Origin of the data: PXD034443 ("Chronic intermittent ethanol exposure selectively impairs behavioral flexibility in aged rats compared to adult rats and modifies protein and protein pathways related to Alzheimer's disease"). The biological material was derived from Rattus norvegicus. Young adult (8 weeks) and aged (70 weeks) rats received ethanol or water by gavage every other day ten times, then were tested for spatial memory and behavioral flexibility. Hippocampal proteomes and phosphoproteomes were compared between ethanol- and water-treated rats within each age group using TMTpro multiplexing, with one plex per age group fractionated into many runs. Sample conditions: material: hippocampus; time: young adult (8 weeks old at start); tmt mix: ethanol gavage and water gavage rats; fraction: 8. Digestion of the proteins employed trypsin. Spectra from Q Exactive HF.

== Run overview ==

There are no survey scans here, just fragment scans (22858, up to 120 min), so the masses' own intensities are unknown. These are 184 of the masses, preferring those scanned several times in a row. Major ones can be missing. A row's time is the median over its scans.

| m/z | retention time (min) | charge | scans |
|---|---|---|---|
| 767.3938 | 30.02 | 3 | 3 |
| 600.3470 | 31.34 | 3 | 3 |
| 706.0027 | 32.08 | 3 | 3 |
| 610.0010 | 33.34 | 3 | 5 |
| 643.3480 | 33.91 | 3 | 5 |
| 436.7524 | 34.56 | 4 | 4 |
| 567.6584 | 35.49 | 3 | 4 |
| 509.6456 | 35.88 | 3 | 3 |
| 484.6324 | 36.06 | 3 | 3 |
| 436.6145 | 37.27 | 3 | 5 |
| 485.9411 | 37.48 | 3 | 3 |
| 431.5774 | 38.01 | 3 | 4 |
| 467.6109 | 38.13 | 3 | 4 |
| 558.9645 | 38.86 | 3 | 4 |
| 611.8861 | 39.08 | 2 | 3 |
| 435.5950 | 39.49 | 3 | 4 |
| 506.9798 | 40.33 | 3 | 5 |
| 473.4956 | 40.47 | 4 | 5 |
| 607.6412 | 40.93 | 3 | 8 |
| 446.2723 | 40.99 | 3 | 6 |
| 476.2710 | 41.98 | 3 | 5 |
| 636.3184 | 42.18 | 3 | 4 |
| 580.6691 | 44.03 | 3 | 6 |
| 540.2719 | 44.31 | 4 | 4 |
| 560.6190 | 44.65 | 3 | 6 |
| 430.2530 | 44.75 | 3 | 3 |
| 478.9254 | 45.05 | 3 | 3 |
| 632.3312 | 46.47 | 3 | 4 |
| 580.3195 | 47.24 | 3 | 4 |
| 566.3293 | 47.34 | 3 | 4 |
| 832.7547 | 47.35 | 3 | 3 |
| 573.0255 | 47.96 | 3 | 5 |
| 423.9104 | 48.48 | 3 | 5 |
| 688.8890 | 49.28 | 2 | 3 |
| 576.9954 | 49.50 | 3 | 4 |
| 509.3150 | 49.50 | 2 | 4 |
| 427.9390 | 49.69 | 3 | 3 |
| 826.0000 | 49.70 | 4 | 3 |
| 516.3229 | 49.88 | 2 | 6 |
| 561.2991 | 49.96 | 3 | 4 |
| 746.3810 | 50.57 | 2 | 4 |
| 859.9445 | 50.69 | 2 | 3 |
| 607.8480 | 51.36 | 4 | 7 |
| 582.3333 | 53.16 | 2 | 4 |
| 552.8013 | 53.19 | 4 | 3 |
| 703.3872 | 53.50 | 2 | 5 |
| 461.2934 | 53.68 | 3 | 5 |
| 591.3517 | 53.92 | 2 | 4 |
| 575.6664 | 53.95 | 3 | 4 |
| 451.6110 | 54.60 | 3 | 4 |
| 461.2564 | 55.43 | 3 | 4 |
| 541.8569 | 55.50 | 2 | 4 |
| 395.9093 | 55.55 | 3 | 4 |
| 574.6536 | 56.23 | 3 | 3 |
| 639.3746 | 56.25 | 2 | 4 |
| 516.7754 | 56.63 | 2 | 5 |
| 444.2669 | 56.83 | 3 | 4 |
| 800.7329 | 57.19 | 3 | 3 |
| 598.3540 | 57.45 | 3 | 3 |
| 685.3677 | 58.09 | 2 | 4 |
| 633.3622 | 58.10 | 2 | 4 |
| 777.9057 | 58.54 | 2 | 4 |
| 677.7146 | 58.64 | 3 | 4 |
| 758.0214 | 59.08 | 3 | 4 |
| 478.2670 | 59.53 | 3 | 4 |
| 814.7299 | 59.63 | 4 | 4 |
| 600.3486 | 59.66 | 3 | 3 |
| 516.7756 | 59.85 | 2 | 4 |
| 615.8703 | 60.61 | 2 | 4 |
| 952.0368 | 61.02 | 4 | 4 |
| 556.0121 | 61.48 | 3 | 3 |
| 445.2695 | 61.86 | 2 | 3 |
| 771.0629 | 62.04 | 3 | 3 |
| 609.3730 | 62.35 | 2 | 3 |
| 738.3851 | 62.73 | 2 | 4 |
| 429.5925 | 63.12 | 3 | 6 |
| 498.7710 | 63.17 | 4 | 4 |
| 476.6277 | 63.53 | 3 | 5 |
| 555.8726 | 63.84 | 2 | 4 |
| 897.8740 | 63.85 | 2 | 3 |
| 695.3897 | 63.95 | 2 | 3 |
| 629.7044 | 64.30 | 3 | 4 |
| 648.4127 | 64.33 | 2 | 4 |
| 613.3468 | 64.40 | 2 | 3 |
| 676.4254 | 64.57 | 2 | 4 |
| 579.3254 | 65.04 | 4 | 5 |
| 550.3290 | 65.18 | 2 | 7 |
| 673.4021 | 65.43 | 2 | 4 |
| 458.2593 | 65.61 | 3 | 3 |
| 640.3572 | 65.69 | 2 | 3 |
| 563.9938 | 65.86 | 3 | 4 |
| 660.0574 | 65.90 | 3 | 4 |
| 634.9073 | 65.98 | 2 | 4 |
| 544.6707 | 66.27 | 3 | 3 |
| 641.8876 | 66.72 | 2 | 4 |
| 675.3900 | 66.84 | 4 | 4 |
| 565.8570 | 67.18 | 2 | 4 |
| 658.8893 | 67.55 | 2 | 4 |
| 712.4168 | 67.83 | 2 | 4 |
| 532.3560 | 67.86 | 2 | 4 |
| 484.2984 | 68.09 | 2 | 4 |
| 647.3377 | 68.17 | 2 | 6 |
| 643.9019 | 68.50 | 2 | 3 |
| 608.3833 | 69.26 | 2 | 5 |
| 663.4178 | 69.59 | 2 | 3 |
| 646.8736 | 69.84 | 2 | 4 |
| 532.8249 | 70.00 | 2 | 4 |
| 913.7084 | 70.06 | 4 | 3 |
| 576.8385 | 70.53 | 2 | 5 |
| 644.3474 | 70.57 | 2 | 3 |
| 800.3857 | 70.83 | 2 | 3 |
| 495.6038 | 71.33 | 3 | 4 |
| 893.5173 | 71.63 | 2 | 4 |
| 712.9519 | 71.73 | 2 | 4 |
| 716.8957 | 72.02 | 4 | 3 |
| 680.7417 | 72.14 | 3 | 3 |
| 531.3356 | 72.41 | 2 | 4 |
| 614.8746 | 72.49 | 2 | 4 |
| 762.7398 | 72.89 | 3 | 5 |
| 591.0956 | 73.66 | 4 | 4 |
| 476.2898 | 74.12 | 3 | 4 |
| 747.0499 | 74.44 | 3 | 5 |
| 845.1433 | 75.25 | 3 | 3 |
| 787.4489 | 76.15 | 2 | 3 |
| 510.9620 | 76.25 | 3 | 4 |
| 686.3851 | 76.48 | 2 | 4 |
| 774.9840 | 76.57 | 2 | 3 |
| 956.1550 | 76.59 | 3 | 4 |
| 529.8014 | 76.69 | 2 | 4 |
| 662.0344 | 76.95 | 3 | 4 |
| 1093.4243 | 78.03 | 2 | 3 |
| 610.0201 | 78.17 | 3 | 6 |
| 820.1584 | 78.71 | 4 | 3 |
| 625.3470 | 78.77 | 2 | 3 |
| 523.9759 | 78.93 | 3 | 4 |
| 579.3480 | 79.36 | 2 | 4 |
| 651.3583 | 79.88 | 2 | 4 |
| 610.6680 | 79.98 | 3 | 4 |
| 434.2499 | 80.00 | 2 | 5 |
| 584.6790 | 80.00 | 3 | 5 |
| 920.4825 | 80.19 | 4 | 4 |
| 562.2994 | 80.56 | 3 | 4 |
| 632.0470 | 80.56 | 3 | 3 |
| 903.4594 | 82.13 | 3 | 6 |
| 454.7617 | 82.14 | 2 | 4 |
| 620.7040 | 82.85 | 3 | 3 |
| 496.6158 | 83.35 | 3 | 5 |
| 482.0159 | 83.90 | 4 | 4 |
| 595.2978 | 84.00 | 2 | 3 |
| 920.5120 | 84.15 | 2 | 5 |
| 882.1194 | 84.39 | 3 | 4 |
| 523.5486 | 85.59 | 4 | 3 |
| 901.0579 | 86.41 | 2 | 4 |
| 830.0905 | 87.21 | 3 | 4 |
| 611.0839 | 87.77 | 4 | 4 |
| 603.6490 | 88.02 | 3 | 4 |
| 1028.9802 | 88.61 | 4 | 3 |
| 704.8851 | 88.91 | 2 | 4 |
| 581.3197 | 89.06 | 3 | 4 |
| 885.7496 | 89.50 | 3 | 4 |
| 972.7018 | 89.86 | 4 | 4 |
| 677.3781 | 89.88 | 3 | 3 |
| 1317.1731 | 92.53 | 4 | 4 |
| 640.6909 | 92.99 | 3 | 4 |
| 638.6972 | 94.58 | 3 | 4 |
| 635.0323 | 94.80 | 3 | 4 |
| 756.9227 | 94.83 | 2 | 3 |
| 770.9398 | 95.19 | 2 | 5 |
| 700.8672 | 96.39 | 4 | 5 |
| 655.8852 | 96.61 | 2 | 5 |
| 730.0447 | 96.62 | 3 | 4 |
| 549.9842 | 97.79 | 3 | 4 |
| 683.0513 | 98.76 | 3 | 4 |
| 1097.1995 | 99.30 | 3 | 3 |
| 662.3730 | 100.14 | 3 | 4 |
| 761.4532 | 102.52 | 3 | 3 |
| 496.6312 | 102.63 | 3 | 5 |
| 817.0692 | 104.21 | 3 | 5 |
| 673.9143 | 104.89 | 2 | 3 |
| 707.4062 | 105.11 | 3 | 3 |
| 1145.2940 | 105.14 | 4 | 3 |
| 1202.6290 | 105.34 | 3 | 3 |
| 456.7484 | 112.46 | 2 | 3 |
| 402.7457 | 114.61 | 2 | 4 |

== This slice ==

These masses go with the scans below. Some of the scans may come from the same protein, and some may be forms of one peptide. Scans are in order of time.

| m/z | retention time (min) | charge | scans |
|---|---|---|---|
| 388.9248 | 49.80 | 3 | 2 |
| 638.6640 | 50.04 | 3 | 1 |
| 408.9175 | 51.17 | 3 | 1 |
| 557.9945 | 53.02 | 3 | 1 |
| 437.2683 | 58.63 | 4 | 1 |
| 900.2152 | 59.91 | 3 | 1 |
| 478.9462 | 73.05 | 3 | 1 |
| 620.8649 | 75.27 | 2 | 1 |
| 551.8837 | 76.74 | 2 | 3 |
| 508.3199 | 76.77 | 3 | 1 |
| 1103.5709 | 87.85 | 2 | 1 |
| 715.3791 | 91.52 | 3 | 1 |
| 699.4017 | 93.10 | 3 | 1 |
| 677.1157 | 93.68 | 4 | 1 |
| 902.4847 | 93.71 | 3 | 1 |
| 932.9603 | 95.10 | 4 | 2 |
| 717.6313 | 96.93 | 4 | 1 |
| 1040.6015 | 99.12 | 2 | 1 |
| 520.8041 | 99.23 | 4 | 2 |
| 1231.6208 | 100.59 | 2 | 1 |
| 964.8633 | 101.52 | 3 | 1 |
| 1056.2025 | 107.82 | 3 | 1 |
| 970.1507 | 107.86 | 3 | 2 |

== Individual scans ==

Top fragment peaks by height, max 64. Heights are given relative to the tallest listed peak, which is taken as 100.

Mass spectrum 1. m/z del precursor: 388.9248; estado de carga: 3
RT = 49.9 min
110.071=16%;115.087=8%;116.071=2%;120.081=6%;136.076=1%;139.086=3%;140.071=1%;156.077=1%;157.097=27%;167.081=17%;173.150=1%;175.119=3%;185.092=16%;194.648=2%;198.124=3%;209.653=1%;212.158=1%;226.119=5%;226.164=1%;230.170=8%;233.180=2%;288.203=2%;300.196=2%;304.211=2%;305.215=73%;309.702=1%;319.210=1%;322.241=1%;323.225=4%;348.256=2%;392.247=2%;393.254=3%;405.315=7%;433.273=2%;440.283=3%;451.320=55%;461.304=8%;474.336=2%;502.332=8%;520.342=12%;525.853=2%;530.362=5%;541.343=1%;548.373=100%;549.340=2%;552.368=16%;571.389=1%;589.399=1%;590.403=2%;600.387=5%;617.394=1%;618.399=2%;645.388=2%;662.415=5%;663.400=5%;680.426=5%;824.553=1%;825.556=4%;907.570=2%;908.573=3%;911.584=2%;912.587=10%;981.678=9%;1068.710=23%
Fragment assignments: nothing assigned
ID: unassigned

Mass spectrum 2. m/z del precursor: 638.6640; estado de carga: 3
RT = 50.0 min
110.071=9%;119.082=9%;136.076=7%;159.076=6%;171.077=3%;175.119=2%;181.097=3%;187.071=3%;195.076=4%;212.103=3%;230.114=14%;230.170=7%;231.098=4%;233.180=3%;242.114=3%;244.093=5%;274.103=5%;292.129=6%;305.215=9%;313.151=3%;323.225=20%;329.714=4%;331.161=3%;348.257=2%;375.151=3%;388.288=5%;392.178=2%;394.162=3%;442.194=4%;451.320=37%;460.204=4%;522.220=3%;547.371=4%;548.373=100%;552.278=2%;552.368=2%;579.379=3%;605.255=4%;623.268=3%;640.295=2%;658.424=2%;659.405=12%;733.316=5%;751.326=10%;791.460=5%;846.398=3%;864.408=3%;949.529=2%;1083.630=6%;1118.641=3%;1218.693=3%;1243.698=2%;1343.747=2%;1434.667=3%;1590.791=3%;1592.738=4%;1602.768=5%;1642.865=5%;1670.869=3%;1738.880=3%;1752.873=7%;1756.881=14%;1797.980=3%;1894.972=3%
Fragment assignments: 451.320 y_1; 548.373 y_2; 791.460 y_4; 949.529 y_6; 230.114 b_2; 331.161 b_3; 460.204 b_4; 623.268 b_5; 751.326 b_6; 864.408 b_7; 658.424 y_3-H2O; 659.405 y_3-NH3; 212.103 b_2-H2O; 313.151 b_3-H2O; 442.194 b_4-H2O; 605.255 b_5-H2O; 733.316 b_6-H2O; 846.398 b_7-H2O; 159.076 internal-SA; 187.071 internal-AD; 231.098 internal-TE; 244.093 internal-DQ; 274.103 internal-SAD; 292.129 internal-YQ; 375.151 internal-TSAD; 394.162 internal-TEY; 522.220 internal-QTEY; 136.076 imm Y; 305.215 intact tag
ID: TQTEYQLTSADQPK[+304.2071] [99%]
Source protein: Neuron-specific vesicular protein calcyon (Caly, P58821)

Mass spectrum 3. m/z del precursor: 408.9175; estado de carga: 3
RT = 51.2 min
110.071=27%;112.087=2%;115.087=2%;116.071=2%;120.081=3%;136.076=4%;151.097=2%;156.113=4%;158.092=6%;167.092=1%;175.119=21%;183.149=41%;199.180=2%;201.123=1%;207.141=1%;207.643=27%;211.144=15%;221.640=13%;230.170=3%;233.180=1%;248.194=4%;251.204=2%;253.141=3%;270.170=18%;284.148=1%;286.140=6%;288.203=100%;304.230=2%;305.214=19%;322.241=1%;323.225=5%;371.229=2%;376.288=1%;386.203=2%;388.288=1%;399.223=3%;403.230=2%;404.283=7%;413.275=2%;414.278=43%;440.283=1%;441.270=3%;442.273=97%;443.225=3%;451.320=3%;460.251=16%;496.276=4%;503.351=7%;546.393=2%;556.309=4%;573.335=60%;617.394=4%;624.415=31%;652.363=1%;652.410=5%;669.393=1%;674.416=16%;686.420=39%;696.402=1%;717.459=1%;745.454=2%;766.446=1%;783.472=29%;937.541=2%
Fragment assignments: 175.119 y_1; 288.203 y_2; 403.230 y_3; 460.251 y_4; 573.335 y_5; 686.420 y_6; 783.472 y_7; 442.273 b_1; 221.640 b_1++; 270.170 b_2++; 652.410 b_3; 937.541 b_6; 158.092 y_1-NH3; 386.203 y_3-NH3; 443.225 y_4-NH3; 556.309 y_5-NH3; 669.393 y_6-NH3; 766.446 y_7-NH3; 414.278 a_1; 624.415 a_3; 183.149 internal-PL-CO; 211.144 internal-PL; 286.140 internal-LGD; 399.223 internal-LLGD; 496.276 internal-PLLGD; 110.071 imm H; 112.087 imm R-NH3; 305.214 intact tag
ID: [+304.2071]-HPLLGDLR [50%] / [+304.2071]-HPLIGDIR [50%]
Source protein: Melanoma-associated antigen D1 (Maged1, Q9ES73)

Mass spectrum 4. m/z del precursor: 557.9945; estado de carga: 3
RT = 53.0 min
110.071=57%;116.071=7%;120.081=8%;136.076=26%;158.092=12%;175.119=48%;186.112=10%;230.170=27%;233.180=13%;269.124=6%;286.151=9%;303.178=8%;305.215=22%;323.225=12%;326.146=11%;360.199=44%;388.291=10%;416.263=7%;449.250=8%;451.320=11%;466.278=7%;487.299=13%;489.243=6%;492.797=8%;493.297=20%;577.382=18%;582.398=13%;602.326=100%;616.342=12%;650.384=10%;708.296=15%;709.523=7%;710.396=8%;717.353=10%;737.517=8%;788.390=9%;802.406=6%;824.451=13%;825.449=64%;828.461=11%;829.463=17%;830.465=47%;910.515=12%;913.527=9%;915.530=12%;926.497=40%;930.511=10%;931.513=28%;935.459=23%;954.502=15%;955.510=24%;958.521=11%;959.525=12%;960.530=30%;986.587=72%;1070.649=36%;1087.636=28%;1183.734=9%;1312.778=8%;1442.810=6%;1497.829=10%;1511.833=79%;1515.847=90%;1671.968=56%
Fragment assignments: 175.119 y_1; 303.178 y_2; 360.199 y_3; 489.243 y_4; 602.326 y_5; 717.353 y_6; 788.390 y_7; 935.459 y_8; 737.517 b_1; 1070.649 b_4; 1183.734 b_5; 1312.778 b_6; 158.092 y_1-NH3; 286.151 y_2-NH3; 709.523 a_1; 1671.968 p; 120.081 imm F; 305.215 intact tag
ID: [+304.2071]-K[+304.2071]FADLEGQR [99%]
Source protein: Neuron-specific vesicular protein calcyon (Caly, P58821)

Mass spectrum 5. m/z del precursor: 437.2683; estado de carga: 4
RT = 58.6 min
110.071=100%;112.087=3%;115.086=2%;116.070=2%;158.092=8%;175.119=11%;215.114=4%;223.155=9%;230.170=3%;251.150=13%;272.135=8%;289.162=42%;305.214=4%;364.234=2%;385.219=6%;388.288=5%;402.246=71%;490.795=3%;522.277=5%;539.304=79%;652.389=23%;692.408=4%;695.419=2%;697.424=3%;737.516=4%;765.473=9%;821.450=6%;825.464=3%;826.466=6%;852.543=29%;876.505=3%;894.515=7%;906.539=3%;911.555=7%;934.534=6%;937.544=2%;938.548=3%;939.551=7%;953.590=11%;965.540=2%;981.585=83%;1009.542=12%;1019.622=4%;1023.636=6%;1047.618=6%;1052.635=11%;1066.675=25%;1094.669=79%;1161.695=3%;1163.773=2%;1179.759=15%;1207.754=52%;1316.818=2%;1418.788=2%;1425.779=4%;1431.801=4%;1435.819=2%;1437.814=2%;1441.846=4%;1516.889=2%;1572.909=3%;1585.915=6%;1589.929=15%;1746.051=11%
Fragment assignments: 175.119 y_1; 289.162 y_3; 402.246 y_4; 539.304 y_5; 652.389 y_6; 765.473 y_7; 894.515 y_8; 1009.542 y_9; 737.516 b_1; 852.543 b_2; 981.585 b_3; 1094.669 b_4; 1207.754 b_5; 158.092 y_1-NH3; 215.114 y_2-NH3; 272.135 y_3-NH3; 385.219 y_4-NH3; 522.277 y_5-NH3; 876.505 y_8-H2O; 953.590 a_3; 1066.675 a_4; 1179.759 a_5; 1746.051 p; 223.155 internal-LH-CO; 251.150 internal-LH; 364.234 internal-LLH; 110.071 imm H; 112.087 imm R-NH3; 305.214 intact tag
ID: [+304.2071]-K[+304.2071]DELLHLGGR [99%]
Source protein: SKI3 subunit of superkiller complex (Skic3, D3ZL50)

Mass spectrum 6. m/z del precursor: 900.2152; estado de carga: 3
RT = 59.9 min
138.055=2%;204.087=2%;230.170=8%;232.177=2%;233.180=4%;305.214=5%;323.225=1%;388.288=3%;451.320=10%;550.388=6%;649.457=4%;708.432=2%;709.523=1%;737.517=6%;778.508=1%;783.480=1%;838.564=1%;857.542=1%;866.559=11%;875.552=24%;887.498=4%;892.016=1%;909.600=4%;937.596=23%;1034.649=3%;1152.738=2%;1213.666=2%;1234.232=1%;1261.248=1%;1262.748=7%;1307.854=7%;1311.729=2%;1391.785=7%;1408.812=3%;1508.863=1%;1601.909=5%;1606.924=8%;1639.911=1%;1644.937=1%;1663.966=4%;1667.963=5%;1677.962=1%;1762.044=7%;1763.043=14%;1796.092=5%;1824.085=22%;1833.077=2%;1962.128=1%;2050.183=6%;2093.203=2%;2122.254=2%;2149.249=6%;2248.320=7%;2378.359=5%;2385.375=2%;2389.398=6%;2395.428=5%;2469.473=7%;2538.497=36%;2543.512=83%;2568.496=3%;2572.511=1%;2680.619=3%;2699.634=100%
Fragment assignments: 451.320 y_1; 550.388 y_2; 649.457 y_3; 875.552 y_5; 1307.854 y_6; 1762.044 y_10; 1833.077 y_11; 1962.128 y_12; 737.517 b_1; 866.559 b_2; 937.596 b_3; 1034.649 b_4; 1262.748 b_6; 1391.785 b_7; 1824.085 b_8; 2050.183 b_10; 2149.249 b_11; 2248.320 b_12; 857.542 y_5-H2O; 709.523 a_1; 838.564 a_2; 909.600 a_3; 1796.092 a_8; 887.498 internal-PPMEK[+304.2071]; 305.214 intact tag; 1763.043 y_10 isotope
ID: [+304.2071]-K[+304.2071]EAPPMEK[+304.2071]PEVVK[+304.2071] [99%]
Source protein: Small ribosomal subunit protein uS19 (Rps15, P62845)

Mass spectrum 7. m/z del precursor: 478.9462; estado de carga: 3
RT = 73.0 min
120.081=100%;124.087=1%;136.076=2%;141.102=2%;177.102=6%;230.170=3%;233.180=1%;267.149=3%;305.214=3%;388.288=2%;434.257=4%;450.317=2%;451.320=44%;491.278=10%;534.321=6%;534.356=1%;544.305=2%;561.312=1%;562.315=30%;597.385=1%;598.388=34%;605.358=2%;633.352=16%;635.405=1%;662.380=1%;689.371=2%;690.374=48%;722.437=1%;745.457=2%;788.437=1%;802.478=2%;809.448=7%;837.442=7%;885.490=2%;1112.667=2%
Fragment assignments: 451.320 y_1; 598.388 y_2; 745.457 y_3; 802.478 y_4; 434.257 b_1; 491.278 b_2; 562.315 b_3; 633.352 b_4; 690.374 b_5; 837.442 b_6; 544.305 b_3-H2O; 534.321 a_3; 605.358 a_4; 662.380 a_5; 809.448 a_6; 120.081 imm F; 305.214 intact tag
ID: [+304.2071]-EGAAGFFK[+304.2071] [99%]
Source protein: Vacuolar protein sorting 13 homolog C (Vps13c, A0A8I5ZMR7)

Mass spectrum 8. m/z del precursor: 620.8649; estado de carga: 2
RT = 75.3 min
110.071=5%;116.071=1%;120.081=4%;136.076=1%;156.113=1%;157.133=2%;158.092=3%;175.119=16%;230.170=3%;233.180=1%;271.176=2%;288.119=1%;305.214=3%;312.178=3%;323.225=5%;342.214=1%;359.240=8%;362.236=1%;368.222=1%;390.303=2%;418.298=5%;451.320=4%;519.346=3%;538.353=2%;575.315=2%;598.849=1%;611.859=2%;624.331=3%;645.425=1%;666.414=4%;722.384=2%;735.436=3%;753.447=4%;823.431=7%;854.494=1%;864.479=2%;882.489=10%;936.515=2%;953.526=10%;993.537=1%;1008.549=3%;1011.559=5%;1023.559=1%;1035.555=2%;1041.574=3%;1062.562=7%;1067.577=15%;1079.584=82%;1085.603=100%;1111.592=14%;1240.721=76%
Fragment assignments: 175.119 y_1; 359.240 y_3; 575.315 y_5; 722.384 y_6; 823.431 y_7; 418.298 b_1; 519.346 b_2; 666.414 b_3; 753.447 b_4; 882.489 b_5; 953.526 b_6; 158.092 y_1-NH3; 271.176 y_2-NH3; 342.214 y_3-NH3; 735.436 b_4-H2O; 864.479 b_5-H2O; 390.303 a_1; 854.494 a_5; 611.859 p-H2O++; 1240.721 p; 288.119 internal-SEA; 120.081 imm F; 305.214 intact tag
ID: [+304.2071]-LTFSEAIR [99%]
Source protein: Glutamate receptor (Gria4, G3V6W1)

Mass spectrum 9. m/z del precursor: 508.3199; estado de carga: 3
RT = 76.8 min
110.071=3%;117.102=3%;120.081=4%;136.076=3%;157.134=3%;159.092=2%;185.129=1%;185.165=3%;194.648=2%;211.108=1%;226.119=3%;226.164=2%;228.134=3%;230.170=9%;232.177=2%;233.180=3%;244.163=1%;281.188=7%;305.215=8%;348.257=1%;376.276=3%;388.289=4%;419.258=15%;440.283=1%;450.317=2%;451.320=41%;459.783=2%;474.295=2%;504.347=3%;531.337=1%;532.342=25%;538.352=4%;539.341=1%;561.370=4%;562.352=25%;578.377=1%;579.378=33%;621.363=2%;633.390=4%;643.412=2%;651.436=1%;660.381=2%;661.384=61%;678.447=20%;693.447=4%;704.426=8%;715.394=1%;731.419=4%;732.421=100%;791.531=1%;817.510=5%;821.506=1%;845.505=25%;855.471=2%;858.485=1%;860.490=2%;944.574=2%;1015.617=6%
Fragment assignments: 451.320 y_1; 226.164 y_1++; 579.378 y_2; 678.447 y_3; 791.531 y_4; 419.258 b_1; 532.342 b_2; 661.384 b_3; 732.421 b_4; 845.505 b_5; 944.574 b_6; 561.370 y_2-H2O; 562.352 y_2-NH3; 715.394 b_4-NH3; 504.347 a_2; 633.390 a_3; 704.426 a_4; 817.510 a_5; 157.134 internal-AI-CO; 185.129 internal-AI; 228.134 internal-VQ; 305.215 intact tag
ID: [+304.2071]-NLEAIVQK[+304.2071] [99%]
Source protein: NADP-dependent malic enzyme (Me1, P13697)

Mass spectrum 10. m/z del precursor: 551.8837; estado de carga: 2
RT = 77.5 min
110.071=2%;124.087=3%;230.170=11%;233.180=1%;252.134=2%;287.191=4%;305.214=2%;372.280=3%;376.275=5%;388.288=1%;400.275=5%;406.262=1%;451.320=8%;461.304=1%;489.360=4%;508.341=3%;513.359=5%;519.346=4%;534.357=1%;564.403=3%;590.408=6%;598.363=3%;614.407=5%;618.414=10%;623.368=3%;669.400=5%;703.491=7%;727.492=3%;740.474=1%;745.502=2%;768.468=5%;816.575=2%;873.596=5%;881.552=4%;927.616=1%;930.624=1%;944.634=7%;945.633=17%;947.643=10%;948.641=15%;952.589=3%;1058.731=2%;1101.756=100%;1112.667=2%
Fragment assignments: nothing assigned
ID: none found

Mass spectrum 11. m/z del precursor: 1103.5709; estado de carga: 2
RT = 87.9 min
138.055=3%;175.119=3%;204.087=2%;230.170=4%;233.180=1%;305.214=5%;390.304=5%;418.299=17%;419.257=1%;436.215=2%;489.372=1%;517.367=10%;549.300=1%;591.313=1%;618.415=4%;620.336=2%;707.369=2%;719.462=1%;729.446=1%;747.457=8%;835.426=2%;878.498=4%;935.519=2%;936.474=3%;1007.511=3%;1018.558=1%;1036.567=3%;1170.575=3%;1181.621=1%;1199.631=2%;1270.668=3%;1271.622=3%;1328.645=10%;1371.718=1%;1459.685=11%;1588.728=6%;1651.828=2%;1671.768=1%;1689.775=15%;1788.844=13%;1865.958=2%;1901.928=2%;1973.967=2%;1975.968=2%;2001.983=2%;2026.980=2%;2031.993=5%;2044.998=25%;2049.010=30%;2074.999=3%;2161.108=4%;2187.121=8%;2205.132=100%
Fragment assignments: 175.119 y_1; 436.215 y_4; 549.300 y_5; 620.336 y_6; 707.369 y_7; 835.426 y_8; 936.474 y_9; 1007.511 y_10; 1170.575 y_11; 1271.622 y_12; 1328.645 y_13; 1459.685 y_14; 1588.728 y_15; 1689.775 y_16; 1788.844 y_17; 418.299 b_1; 517.367 b_2; 618.415 b_3; 747.457 b_4; 878.498 b_5; 935.519 b_6; 1036.567 b_7; 1199.631 b_8; 1270.668 b_9; 1371.718 b_10; 1671.768 y_16-H2O; 729.446 b_4-H2O; 1018.558 b_7-H2O; 1181.621 b_8-H2O; 390.304 a_1; 489.372 a_2; 719.462 a_4; 305.214 intact tag
ID: [+304.2071]-LVTEMGTYATQSALSSSR [99%]
Source protein: Coatomer subunit beta (Copb1, P23514)

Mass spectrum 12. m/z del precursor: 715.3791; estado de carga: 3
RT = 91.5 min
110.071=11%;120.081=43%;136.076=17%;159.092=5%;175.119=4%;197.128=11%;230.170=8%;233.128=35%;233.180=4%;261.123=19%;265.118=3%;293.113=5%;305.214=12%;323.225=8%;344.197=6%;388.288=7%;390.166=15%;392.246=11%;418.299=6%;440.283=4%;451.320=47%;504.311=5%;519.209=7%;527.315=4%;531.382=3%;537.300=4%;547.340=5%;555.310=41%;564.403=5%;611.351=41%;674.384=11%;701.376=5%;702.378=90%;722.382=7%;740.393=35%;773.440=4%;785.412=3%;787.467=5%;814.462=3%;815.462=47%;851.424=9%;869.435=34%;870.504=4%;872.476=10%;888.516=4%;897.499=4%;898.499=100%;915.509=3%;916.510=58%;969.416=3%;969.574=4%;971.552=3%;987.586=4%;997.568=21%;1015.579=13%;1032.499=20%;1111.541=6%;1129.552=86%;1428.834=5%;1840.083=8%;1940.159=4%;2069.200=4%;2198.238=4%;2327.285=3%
Fragment assignments: 451.320 y_1; 611.351 y_2; 740.393 y_3; 869.435 y_4; 1032.499 y_5; 1129.552 y_6; 392.246 b_1; 555.310 b_2; 702.378 b_3; 815.462 b_4; 916.510 b_5; 1015.579 b_6; 722.382 y_3-H2O; 851.424 y_4-H2O; 1111.541 y_6-H2O; 537.300 b_2-H2O; 898.499 b_5-H2O; 997.568 b_6-H2O; 527.315 a_2; 674.384 a_3; 787.467 a_4; 888.516 a_5; 987.586 a_6; 197.128 internal-VP; 233.128 internal-PY-CO; 261.123 internal-PY; 265.118 internal-YE-CO; 293.113 internal-YE; 390.166 internal-PYE; 519.209 internal-PYEE; 120.081 imm F; 136.076 imm Y; 305.214 intact tag
ID: [+304.2071]-SYFLTVPYEEC[+57.0215]K[+304.2071] [99%]
Source protein: Nicotinamide riboside kinase 1 (Nmrk1, Q6AY91)

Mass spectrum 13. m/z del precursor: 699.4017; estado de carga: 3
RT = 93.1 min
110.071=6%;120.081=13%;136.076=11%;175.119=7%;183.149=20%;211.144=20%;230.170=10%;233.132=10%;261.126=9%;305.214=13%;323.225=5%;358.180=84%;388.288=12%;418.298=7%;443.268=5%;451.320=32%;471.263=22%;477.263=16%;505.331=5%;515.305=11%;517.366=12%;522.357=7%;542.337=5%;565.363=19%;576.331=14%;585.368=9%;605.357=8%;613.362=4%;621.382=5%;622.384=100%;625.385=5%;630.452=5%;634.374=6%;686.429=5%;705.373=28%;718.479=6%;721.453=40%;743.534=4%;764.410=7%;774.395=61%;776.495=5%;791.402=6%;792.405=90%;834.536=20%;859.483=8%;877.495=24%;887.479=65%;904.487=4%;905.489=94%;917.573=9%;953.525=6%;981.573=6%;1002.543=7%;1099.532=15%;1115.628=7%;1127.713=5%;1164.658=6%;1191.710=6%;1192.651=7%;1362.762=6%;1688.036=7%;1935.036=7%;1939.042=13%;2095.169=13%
Fragment assignments: 451.320 y_1; 565.363 y_2; 622.384 y_3; 721.453 y_4; 834.536 y_5; 981.573 y_6; 1191.710 y_8; 477.263 b_2; 576.331 b_3; 705.373 b_4; 792.405 b_5; 905.489 b_6; 1002.543 b_7; 1115.628 b_8; 605.357 y_3-NH3; 917.573 y_6-CH4SO; 1127.713 y_8-CH4SO; 774.395 b_5-H2O; 887.479 b_6-H2O; 764.410 a_5; 877.495 a_6; 183.149 internal-IP-CO; 211.144 internal-IP; 233.132 internal-IM[+15.9949]-CO; 261.126 internal-IM[+15.9949]; 358.180 internal-PIM[+15.9949]; 471.263 internal-IPIM[+15.9949]; 305.214 intact tag
ID: [+304.2071]-GDVESIPIM[+15.9949]LVGNK[+304.2071] [99%]
Source protein: DIRAS family GTPase 2 (Diras2, A0A8I5ZKR8)

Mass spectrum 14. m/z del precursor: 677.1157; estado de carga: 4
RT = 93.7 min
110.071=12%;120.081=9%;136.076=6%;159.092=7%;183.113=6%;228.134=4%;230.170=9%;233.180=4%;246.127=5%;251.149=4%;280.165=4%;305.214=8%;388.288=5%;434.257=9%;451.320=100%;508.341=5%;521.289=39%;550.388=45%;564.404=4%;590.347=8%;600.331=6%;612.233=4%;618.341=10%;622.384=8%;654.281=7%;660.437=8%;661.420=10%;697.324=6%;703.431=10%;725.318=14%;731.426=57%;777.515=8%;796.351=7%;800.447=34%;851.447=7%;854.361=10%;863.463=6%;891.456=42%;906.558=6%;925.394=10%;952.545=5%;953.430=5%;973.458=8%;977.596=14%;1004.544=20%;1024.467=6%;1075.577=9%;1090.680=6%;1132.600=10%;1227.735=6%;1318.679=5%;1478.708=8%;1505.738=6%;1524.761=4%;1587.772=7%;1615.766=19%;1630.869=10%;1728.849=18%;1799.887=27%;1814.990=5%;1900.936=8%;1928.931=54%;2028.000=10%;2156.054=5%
Fragment assignments: 451.320 y_1; 550.388 y_2; 777.515 y_4; 906.558 y_5; 977.596 y_6; 1090.680 y_7; 1227.735 y_8; 1630.869 y_11; 1814.990 y_13; 434.257 b_1; 521.289 b_2; 618.341 b_3; 731.426 b_4; 891.456 b_5; 1004.544 b_6; 1075.577 b_7; 1132.600 b_8; 1318.679 b_9; 1478.708 b_10; 1615.766 b_11; 1728.849 b_12; 1799.887 b_13; 1928.931 b_14; 2028.000 b_15; 2156.054 b_16; 660.437 y_3-H2O; 661.420 y_3-NH3; 600.331 b_3-H2O; 590.347 a_3; 703.431 a_4; 863.463 a_5; 1587.772 a_11; 1900.936 a_14; 228.134 internal-VQ; 251.149 internal-HL; 110.071 imm H; 159.092 imm W; 305.214 intact tag
ID: [+304.2071]-ESPLC[+57.0215]IAGWC[+57.0215]HLAEVQVK[+304.2071] [99%]
Source protein: SKI3 subunit of superkiller complex (Skic3, D3ZL50)

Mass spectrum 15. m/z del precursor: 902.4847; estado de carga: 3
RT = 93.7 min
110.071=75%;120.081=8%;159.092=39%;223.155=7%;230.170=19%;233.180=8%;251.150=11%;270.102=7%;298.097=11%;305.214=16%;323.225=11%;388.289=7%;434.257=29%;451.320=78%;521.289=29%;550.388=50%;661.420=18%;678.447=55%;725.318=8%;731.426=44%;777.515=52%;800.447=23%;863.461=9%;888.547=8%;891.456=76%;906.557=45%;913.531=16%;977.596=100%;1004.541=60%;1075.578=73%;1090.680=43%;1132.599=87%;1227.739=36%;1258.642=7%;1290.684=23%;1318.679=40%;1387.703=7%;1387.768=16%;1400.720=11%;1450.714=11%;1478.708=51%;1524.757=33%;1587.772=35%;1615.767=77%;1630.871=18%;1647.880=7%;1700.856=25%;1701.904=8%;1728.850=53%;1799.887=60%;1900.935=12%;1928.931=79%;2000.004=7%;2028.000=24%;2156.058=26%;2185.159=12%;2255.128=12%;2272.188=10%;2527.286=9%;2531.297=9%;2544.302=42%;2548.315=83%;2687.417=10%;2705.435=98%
Same neutral mass as scan 14, at another charge and at about the same time. The peaks in common include scan 14's y_1, y_2, y_4, y_5, y_6, y_7, y_8 and y_11.
Fragment assignments: 451.320 y_1; 550.388 y_2; 678.447 y_3; 777.515 y_4; 906.557 y_5; 977.596 y_6; 1090.680 y_7; 1227.739 y_8; 1387.768 y_9; 1630.871 y_11; 1701.904 y_12; 2185.159 y_16; 2272.188 y_17; 434.257 b_1; 521.289 b_2; 731.426 b_4; 891.456 b_5; 1004.541 b_6; 1075.578 b_7; 1132.599 b_8; 1318.679 b_9; 1478.708 b_10; 1615.767 b_11; 1728.850 b_12; 1799.887 b_13; 1928.931 b_14; 2028.000 b_15; 2156.058 b_16; 2255.128 b_17; 661.420 y_3-NH3; 888.547 y_5-H2O; 863.461 a_5; 1290.684 a_9; 1450.714 a_10; 1587.772 a_11; 1700.856 a_12; 1900.935 a_14; 2000.004 a_15; 2705.435 p; 223.155 internal-HL-CO; 251.150 internal-HL; 270.102 internal-C[+57.0215]H-CO; 298.097 internal-C[+57.0215]H; 110.071 imm H; 159.092 imm W; 305.214 intact tag
ID: [+304.2071]-ESPLC[+57.0215]IAGWC[+57.0215]HLAEVQVK[+304.2071] [99%]
Source protein: SKI3 subunit of superkiller complex (Skic3, D3ZL50)

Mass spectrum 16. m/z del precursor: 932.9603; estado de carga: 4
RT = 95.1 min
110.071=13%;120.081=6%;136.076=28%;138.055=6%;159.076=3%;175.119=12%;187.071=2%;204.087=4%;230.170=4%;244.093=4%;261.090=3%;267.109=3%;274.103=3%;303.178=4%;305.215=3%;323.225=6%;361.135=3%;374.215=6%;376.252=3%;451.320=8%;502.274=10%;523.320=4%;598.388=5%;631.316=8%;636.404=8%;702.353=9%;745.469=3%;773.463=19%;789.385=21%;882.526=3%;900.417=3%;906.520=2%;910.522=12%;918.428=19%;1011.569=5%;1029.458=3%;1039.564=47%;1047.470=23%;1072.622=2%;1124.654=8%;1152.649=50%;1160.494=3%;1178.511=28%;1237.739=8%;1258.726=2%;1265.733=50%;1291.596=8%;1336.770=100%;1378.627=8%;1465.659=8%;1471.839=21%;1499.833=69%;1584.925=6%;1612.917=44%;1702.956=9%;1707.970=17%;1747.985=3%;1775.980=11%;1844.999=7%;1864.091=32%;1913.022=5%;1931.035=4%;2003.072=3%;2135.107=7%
Fragment assignments: 175.119 y_1; 303.178 y_2; 374.215 y_3; 502.274 y_4; 631.316 y_5; 702.353 y_6; 789.385 y_7; 918.428 y_8; 1047.470 y_9; 1178.511 y_10; 1291.596 y_11; 1378.627 y_12; 1465.659 y_13; 376.252 b_1; 523.320 b_2; 636.404 b_3; 773.463 b_4; 910.522 b_5; 1039.564 b_6; 1152.649 b_7; 1265.733 b_8; 1336.770 b_9; 1499.833 b_10; 1612.917 b_11; 1775.980 b_12; 900.417 y_8-H2O; 1029.458 y_9-H2O; 1160.494 y_10-H2O; 1844.999 b_13-H2O; 2003.072 b_15-H2O; 745.469 a_4; 882.526 a_5; 1011.569 a_6; 1124.654 a_7; 1237.739 a_8; 1471.839 a_10; 1584.925 a_11; 1747.985 a_12; 159.076 internal-SA; 187.071 internal-AD; 244.093 internal-DQ; 261.090 internal-ME; 267.109 internal-HE; 274.103 internal-SAD; 361.135 internal-SSAD; 110.071 imm H; 120.081 imm F; 136.076 imm Y; 305.215 intact tag
ID: [+304.2071]-AFIHHELLAYLYSSADQSSLMEESAEQAQR [99%]
Source protein: Dynamin-2 (Dnm2, P39052)

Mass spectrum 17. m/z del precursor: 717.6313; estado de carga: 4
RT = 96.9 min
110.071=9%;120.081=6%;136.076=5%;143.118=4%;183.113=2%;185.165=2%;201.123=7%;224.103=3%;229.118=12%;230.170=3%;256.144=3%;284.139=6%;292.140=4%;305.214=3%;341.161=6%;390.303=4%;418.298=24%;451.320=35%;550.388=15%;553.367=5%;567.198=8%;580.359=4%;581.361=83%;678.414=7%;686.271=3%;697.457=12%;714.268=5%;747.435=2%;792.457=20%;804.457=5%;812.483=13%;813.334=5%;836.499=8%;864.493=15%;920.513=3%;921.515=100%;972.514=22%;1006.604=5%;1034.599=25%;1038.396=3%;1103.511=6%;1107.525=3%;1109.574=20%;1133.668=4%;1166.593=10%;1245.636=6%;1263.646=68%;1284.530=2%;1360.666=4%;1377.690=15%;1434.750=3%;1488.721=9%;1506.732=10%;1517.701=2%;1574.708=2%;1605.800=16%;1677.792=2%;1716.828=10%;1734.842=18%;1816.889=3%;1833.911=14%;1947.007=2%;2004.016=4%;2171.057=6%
Fragment assignments: 451.320 y_1; 550.388 y_2; 697.457 y_3; 812.483 y_4; 972.514 y_5; 1109.574 y_6; 1166.593 y_7; 1263.646 y_8; 1377.690 y_9; 1506.732 y_10; 1605.800 y_11; 1734.842 y_12; 1833.911 y_13; 1947.007 y_14; 2004.016 y_15; 418.298 b_1; 581.361 b_2; 678.414 b_3; 864.493 b_4; 921.515 b_5; 1034.599 b_6; 1133.668 b_7; 2171.057 b_16; 1245.636 y_8-H2O; 1360.666 y_9-NH3; 1488.721 y_10-H2O; 1716.828 y_12-H2O; 1816.889 y_13-NH3; 390.303 a_1; 553.367 a_2; 836.499 a_4; 1006.604 a_6; 201.123 internal-VE-CO; 229.118 internal-VE; 256.144 internal-PW-CO; 284.139 internal-PW; 292.140 internal-PGH; 341.161 internal-PWG; 567.198 internal-PGHC[+57.0215]D; 714.268 internal-PGHC[+57.0215]DF; 110.071 imm H; 120.081 imm F; 136.076 imm Y; 305.214 intact tag
ID: [+304.2071]-LYPWGIVEVENPGHC[+57.0215]DFVK[+304.2071] [99%]
Source protein: Septin-4 (Septin4, A0A096MJN4)

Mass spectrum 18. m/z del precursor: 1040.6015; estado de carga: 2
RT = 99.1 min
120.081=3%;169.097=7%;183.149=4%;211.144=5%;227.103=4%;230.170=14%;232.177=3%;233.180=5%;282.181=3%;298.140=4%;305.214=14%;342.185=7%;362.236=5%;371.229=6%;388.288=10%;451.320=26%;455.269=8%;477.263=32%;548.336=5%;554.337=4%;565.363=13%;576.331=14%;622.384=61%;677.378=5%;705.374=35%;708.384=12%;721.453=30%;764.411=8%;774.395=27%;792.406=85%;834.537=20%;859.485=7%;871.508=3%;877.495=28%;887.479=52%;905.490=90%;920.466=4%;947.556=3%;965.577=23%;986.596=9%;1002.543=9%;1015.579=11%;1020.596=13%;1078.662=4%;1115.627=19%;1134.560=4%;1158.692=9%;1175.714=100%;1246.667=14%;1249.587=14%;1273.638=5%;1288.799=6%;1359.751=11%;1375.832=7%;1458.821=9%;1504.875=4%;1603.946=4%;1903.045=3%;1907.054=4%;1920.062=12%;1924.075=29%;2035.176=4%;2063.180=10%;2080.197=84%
Relative to scan 13, this peptide measures about 15.99 Da lighter. Shared peaks include that scan's b_6, b_7, b_8, y_1, y_2, y_3, y_4 and y_5. Shifted by that mass: that scan's y_6 to 965.577, y_8 to 1175.714.
Fragment assignments: 451.320 y_1; 565.363 y_2; 622.384 y_3; 721.453 y_4; 834.537 y_5; 965.577 y_6; 1078.662 y_7; 1175.714 y_8; 1288.799 y_9; 1375.832 y_10; 1504.875 y_11; 1603.946 y_12; 362.236 b_1; 477.263 b_2; 576.331 b_3; 705.374 b_4; 792.406 b_5; 905.490 b_6; 1002.543 b_7; 1115.627 b_8; 1246.667 b_9; 1359.751 b_10; 1458.821 b_11; 1158.692 y_8-NH3; 774.395 b_5-H2O; 887.479 b_6-H2O; 548.336 a_3; 677.378 a_4; 764.411 a_5; 877.495 a_6; 2080.197 p; 183.149 internal-IP-CO; 211.144 internal-IP; 342.185 internal-PIM; 455.269 internal-IPIM; 554.337 internal-PIMLV; 305.214 intact tag
ID: [+304.2071]-GDVESIPIMLVGNK[+304.2071] [99%]
Source protein: DIRAS family GTPase 2 (Diras2, A0A8I5ZKR8)

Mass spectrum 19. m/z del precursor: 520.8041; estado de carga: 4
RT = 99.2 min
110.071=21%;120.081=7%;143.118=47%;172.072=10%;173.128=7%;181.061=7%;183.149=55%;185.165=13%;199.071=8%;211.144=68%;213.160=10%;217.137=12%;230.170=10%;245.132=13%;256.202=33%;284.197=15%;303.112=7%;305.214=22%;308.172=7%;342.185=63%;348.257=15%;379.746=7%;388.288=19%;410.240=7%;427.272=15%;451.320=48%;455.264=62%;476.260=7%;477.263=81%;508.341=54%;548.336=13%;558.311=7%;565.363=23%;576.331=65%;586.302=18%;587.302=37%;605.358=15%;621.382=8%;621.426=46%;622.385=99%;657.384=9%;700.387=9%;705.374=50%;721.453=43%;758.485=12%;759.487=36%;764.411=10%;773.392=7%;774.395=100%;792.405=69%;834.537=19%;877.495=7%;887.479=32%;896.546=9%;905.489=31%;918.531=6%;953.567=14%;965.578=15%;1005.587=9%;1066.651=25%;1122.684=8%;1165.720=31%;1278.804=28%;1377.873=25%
Same neutral mass as scan 18, at another charge and at about the same time. The peaks in common include that scan's b_5, b_6, y_1, y_2, y_3, y_4, y_5 and y_6.
Fragment assignments: 451.320 y_1; 565.363 y_2; 622.385 y_3; 721.453 y_4; 834.537 y_5; 965.578 y_6; 477.263 b_2; 576.331 b_3; 705.374 b_4; 792.405 b_5; 905.489 b_6; 605.358 y_3-NH3; 774.395 b_5-H2O; 887.479 b_6-H2O; 548.336 a_3; 764.411 a_5; 877.495 a_6; 172.072 internal-GN; 183.149 internal-IP-CO; 185.165 internal-LV-CO; 211.144 internal-IP; 213.160 internal-LV; 217.137 internal-IM-CO; 245.132 internal-IM; 342.185 internal-PIM; 305.214 intact tag
ID: [+304.2071]-GDVESIPIMLVGNK[+304.2071] [99%]
Source protein: DIRAS family GTPase 2 (Diras2, A0A8I5ZKR8)

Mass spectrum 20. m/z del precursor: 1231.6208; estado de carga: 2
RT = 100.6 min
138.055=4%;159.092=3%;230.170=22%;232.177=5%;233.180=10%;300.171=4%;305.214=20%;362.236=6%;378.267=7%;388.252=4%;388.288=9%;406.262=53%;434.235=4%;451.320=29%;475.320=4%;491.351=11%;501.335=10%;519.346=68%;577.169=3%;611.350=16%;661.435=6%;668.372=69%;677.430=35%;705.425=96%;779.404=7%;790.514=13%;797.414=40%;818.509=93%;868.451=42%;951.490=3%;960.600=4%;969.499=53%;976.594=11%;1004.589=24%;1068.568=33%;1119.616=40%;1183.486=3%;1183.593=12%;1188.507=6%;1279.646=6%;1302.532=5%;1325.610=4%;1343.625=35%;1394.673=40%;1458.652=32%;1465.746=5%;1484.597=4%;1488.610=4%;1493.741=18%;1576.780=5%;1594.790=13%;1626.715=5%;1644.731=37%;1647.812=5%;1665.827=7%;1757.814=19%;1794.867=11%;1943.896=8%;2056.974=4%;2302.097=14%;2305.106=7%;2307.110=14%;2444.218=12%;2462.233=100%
Fragment assignments: 451.320 y_1; 611.350 y_2; 668.372 y_3; 797.414 y_4; 868.451 y_5; 969.499 y_6; 1068.568 y_7; 1183.593 y_8; 1343.625 y_9; 1458.652 y_10; 1644.731 y_11; 1757.814 y_12; 1943.896 y_13; 2056.974 y_14; 406.262 b_1; 519.346 b_2; 705.425 b_3; 818.509 b_4; 1004.589 b_5; 1119.616 b_6; 1279.646 b_7; 1394.673 b_8; 1493.741 b_9; 1594.790 b_10; 1665.827 b_11; 1794.867 b_12; 779.404 y_4-H2O; 951.490 y_6-H2O; 1325.610 y_9-H2O; 1626.715 y_11-H2O; 501.335 b_2-H2O; 1576.780 b_10-H2O; 1647.812 b_11-H2O; 378.267 a_1; 491.351 a_2; 677.430 a_3; 790.514 a_4; 976.594 a_5; 1465.746 a_9; 2462.233 p; 300.171 internal-LW; 577.169 internal-WDC[+57.0215]D; 159.092 imm W; 305.214 intact tag
ID: [+304.2071]-TLWLWDC[+57.0215]DVTAEGC[+57.0215]K[+304.2071] [99%]
Source protein: Ribonuclease inhibitor (Rnh1, P29315)

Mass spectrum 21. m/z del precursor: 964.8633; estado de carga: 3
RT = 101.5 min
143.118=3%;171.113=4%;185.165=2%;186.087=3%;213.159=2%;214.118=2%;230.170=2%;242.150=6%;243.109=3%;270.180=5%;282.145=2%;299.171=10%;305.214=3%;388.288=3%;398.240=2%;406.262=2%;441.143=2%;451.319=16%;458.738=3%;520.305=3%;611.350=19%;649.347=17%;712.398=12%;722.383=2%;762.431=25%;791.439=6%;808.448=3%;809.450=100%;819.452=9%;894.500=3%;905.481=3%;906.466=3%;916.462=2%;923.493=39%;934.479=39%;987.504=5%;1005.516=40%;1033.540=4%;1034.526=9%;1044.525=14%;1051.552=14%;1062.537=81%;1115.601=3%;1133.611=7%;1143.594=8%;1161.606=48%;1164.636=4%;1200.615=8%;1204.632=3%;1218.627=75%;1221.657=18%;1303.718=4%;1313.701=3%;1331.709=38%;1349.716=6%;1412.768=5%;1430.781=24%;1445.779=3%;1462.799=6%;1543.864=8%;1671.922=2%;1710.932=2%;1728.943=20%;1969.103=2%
Fragment assignments: 451.319 y_1; 611.350 y_2; 712.398 y_3; 809.450 y_4; 923.493 y_5; 1051.552 y_6; 1164.636 y_7; 1221.657 y_8; 1349.716 y_9; 1462.799 y_10; 406.262 b_1; 520.305 b_2; 649.347 b_3; 762.431 b_4; 819.452 b_5; 934.479 b_6; 1005.516 b_7; 1062.537 b_8; 1161.606 b_9; 1218.627 b_10; 1331.709 b_11; 1430.781 b_12; 1543.864 b_13; 1671.922 b_14; 1728.943 b_15; 791.439 y_4-H2O; 905.481 y_5-H2O; 906.466 y_5-NH3; 1033.540 y_6-H2O; 1034.526 y_6-NH3; 1204.632 y_8-NH3; 1445.779 y_10-NH3; 916.462 b_6-H2O; 987.504 b_7-H2O; 1044.525 b_8-H2O; 1143.594 b_9-H2O; 1200.615 b_10-H2O; 1313.701 b_11-H2O; 1412.768 b_12-H2O; 1710.932 b_15-H2O; 1133.611 a_9; 1303.718 a_11; 143.118 internal-LG-CO; 171.113 internal-LG; 185.165 internal-LV-CO; 186.087 internal-QG; 213.159 internal-LV; 214.118 internal-GVG; 242.150 internal-LQ; 243.109 internal-QN; 270.180 internal-VGL; 299.171 internal-LQG; 398.240 internal-VLQG; 305.214 intact tag
ID: [+304.2071]-TNELGDAGVGLVLQGLQNPTC[+57.0215]K[+304.2071] [99%]
Source protein: Ribonuclease inhibitor (Rnh1, P29315)

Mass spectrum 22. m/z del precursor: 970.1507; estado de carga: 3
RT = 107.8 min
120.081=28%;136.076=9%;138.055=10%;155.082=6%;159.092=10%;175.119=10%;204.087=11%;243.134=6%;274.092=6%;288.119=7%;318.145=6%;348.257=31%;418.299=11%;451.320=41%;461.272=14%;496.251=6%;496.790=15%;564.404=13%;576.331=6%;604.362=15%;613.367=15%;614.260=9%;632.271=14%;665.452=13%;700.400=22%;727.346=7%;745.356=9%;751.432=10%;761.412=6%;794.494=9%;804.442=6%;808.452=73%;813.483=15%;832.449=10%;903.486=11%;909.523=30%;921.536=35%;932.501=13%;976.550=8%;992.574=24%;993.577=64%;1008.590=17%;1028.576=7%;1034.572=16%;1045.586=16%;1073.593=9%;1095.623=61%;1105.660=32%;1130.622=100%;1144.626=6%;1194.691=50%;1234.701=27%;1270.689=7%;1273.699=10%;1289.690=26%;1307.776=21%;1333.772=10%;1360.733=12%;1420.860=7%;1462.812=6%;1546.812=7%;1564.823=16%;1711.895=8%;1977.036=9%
Fragment assignments: 175.119 y_1; 496.251 y_4; 576.331 b_3; 804.442 b_5; 932.501 b_6; 1045.586 b_7; 1273.699 b_9; 136.076 imm Y
ID: [+304.2071]-GVDLDQLLDMSYEQLM[+15.9949]QLYSAR [65%] / [+304.2071]-GVDLDQLLDM[+15.9949]SYEQLMQLYSAR [25%]
Source protein: Small ribosomal subunit protein uS19 (Rps15, P62845)

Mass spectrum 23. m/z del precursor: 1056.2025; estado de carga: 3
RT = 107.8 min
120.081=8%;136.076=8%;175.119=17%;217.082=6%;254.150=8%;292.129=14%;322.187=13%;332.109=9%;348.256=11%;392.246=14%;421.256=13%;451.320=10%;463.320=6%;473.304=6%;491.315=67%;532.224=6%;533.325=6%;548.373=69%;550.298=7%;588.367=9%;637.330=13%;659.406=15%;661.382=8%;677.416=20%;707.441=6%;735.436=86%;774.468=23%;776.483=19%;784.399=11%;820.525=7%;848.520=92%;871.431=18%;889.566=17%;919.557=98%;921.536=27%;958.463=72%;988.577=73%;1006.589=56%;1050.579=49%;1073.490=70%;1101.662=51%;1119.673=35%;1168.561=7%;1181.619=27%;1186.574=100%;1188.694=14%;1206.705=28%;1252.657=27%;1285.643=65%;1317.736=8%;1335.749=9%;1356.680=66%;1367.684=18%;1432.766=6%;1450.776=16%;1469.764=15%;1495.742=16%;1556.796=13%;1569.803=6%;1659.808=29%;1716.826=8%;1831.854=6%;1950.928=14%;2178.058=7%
Fragment assignments: 175.119 y_1; 322.187 y_2; 421.256 y_3; 550.298 y_4; 637.330 y_5; 784.399 y_6; 871.431 y_7; 958.463 y_8; 1073.490 y_9; 1186.574 y_10; 1285.643 y_11; 1356.680 y_12; 1469.764 y_13; 1556.796 y_14; 1716.826 y_15; 1831.854 y_16; 392.246 b_1; 491.315 b_2; 588.367 b_3; 735.436 b_4; 848.520 b_5; 919.557 b_6; 1006.589 b_7; 1119.673 b_8; 1206.705 b_9; 1335.749 b_10; 1450.776 b_11; 1168.561 y_10-H2O; 473.304 b_2-H2O; 988.577 b_7-H2O; 1101.662 b_8-H2O; 1188.694 b_9-H2O; 1317.736 b_10-H2O; 1432.766 b_11-H2O; 463.320 a_2; 707.441 a_4; 820.525 a_5; 217.082 internal-SE; 332.109 internal-SED; 120.081 imm F
ID: [+304.2071]-SVPFLASLSEDC[+57.0215]SLAVLDSSFSEVFR [99%]
Source protein: Methylosome protein WDR77 (Wdr77, Q4QR85)

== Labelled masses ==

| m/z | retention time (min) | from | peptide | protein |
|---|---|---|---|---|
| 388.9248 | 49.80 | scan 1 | no label | - |
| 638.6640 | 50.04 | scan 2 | TQTEYQLTSADQPK[+304.2071] | Caly |
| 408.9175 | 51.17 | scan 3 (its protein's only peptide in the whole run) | [+304.2071]-HPLLGDLR (I or L uncertain) | Maged1 (rests on one peptide) |
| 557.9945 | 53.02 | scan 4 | [+304.2071]-K[+304.2071]FADLEGQR | Caly |
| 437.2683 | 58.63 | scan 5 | [+304.2071]-K[+304.2071]DELLHLGGR | Skic3 |
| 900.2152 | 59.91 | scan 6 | [+304.2071]-K[+304.2071]EAPPMEK[+304.2071]PEVVK[+304.2071] | Rps15 |
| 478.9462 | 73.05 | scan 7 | [+304.2071]-EGAAGFFK[+304.2071] | Vps13c |
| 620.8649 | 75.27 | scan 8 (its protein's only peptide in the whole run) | [+304.2071]-LTFSEAIR | Gria4 (rests on one peptide) |
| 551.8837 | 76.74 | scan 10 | no label | - |
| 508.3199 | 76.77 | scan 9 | [+304.2071]-NLEAIVQK[+304.2071] | Me1 |
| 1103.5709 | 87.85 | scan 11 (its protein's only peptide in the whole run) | [+304.2071]-LVTEMGTYATQSALSSSR | Copb1 (rests on one peptide) |
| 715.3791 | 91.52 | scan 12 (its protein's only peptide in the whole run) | [+304.2071]-SYFLTVPYEEC[+57.0215]K[+304.2071] | Nmrk1 (rests on one peptide) |
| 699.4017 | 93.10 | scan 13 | [+304.2071]-GDVESIPIM[+15.9949]LVGNK[+304.2071] | Diras2 |
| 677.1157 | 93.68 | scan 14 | [+304.2071]-ESPLC[+57.0215]IAGWC[+57.0215]HLAEVQVK[+304.2071] | Skic3 |
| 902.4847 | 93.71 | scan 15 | [+304.2071]-ESPLC[+57.0215]IAGWC[+57.0215]HLAEVQVK[+304.2071] | Skic3 |
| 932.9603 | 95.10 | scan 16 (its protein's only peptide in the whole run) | [+304.2071]-AFIHHELLAYLYSSADQSSLMEESAEQAQR | Dnm2 (rests on one peptide) |
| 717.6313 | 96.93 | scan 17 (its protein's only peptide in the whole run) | [+304.2071]-LYPWGIVEVENPGHC[+57.0215]DFVK[+304.2071] | Septin4 (rests on one peptide) |
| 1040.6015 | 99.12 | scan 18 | [+304.2071]-GDVESIPIMLVGNK[+304.2071] | Diras2 |
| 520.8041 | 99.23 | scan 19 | [+304.2071]-GDVESIPIMLVGNK[+304.2071] | Diras2 |
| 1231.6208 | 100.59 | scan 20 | [+304.2071]-TLWLWDC[+57.0215]DVTAEGC[+57.0215]K[+304.2071] | Rnh1 |
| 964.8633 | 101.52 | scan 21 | [+304.2071]-TNELGDAGVGLVLQGLQNPTC[+57.0215]K[+304.2071] | Rnh1 |
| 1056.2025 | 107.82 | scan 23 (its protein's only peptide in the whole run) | [+304.2071]-SVPFLASLSEDC[+57.0215]SLAVLDSSFSEVFR | Wdr77 (rests on one peptide) |
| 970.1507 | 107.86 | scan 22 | [+304.2071]-GVDLDQLLDMSYEQLM[+15.9949]QLYSAR (site uncertain) | Rps15 |

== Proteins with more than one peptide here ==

- Scans 2 and 4: 2 peptides of Neuron-specific vesicular protein calcyon (Caly, P58821). These scans cover residues 50-72 of its 226 residues.
- Scans 5, 14 and 15: 2 peptides of SKI3 subunit of superkiller complex (Skic3, D3ZL50). These scans cover residues 301-318 and 755-764 of its 1563 residues.
- Scans 6 and 22: 2 peptides of Small ribosomal subunit protein uS19 (Rps15, P62845). These scans cover residues 19-40 and 65-77 of its 145 residues.
- Scans 20 and 21: 2 peptides of Ribonuclease inhibitor (Rnh1, P29315). These scans cover residues 60-81 and 255-269 of its 456 residues.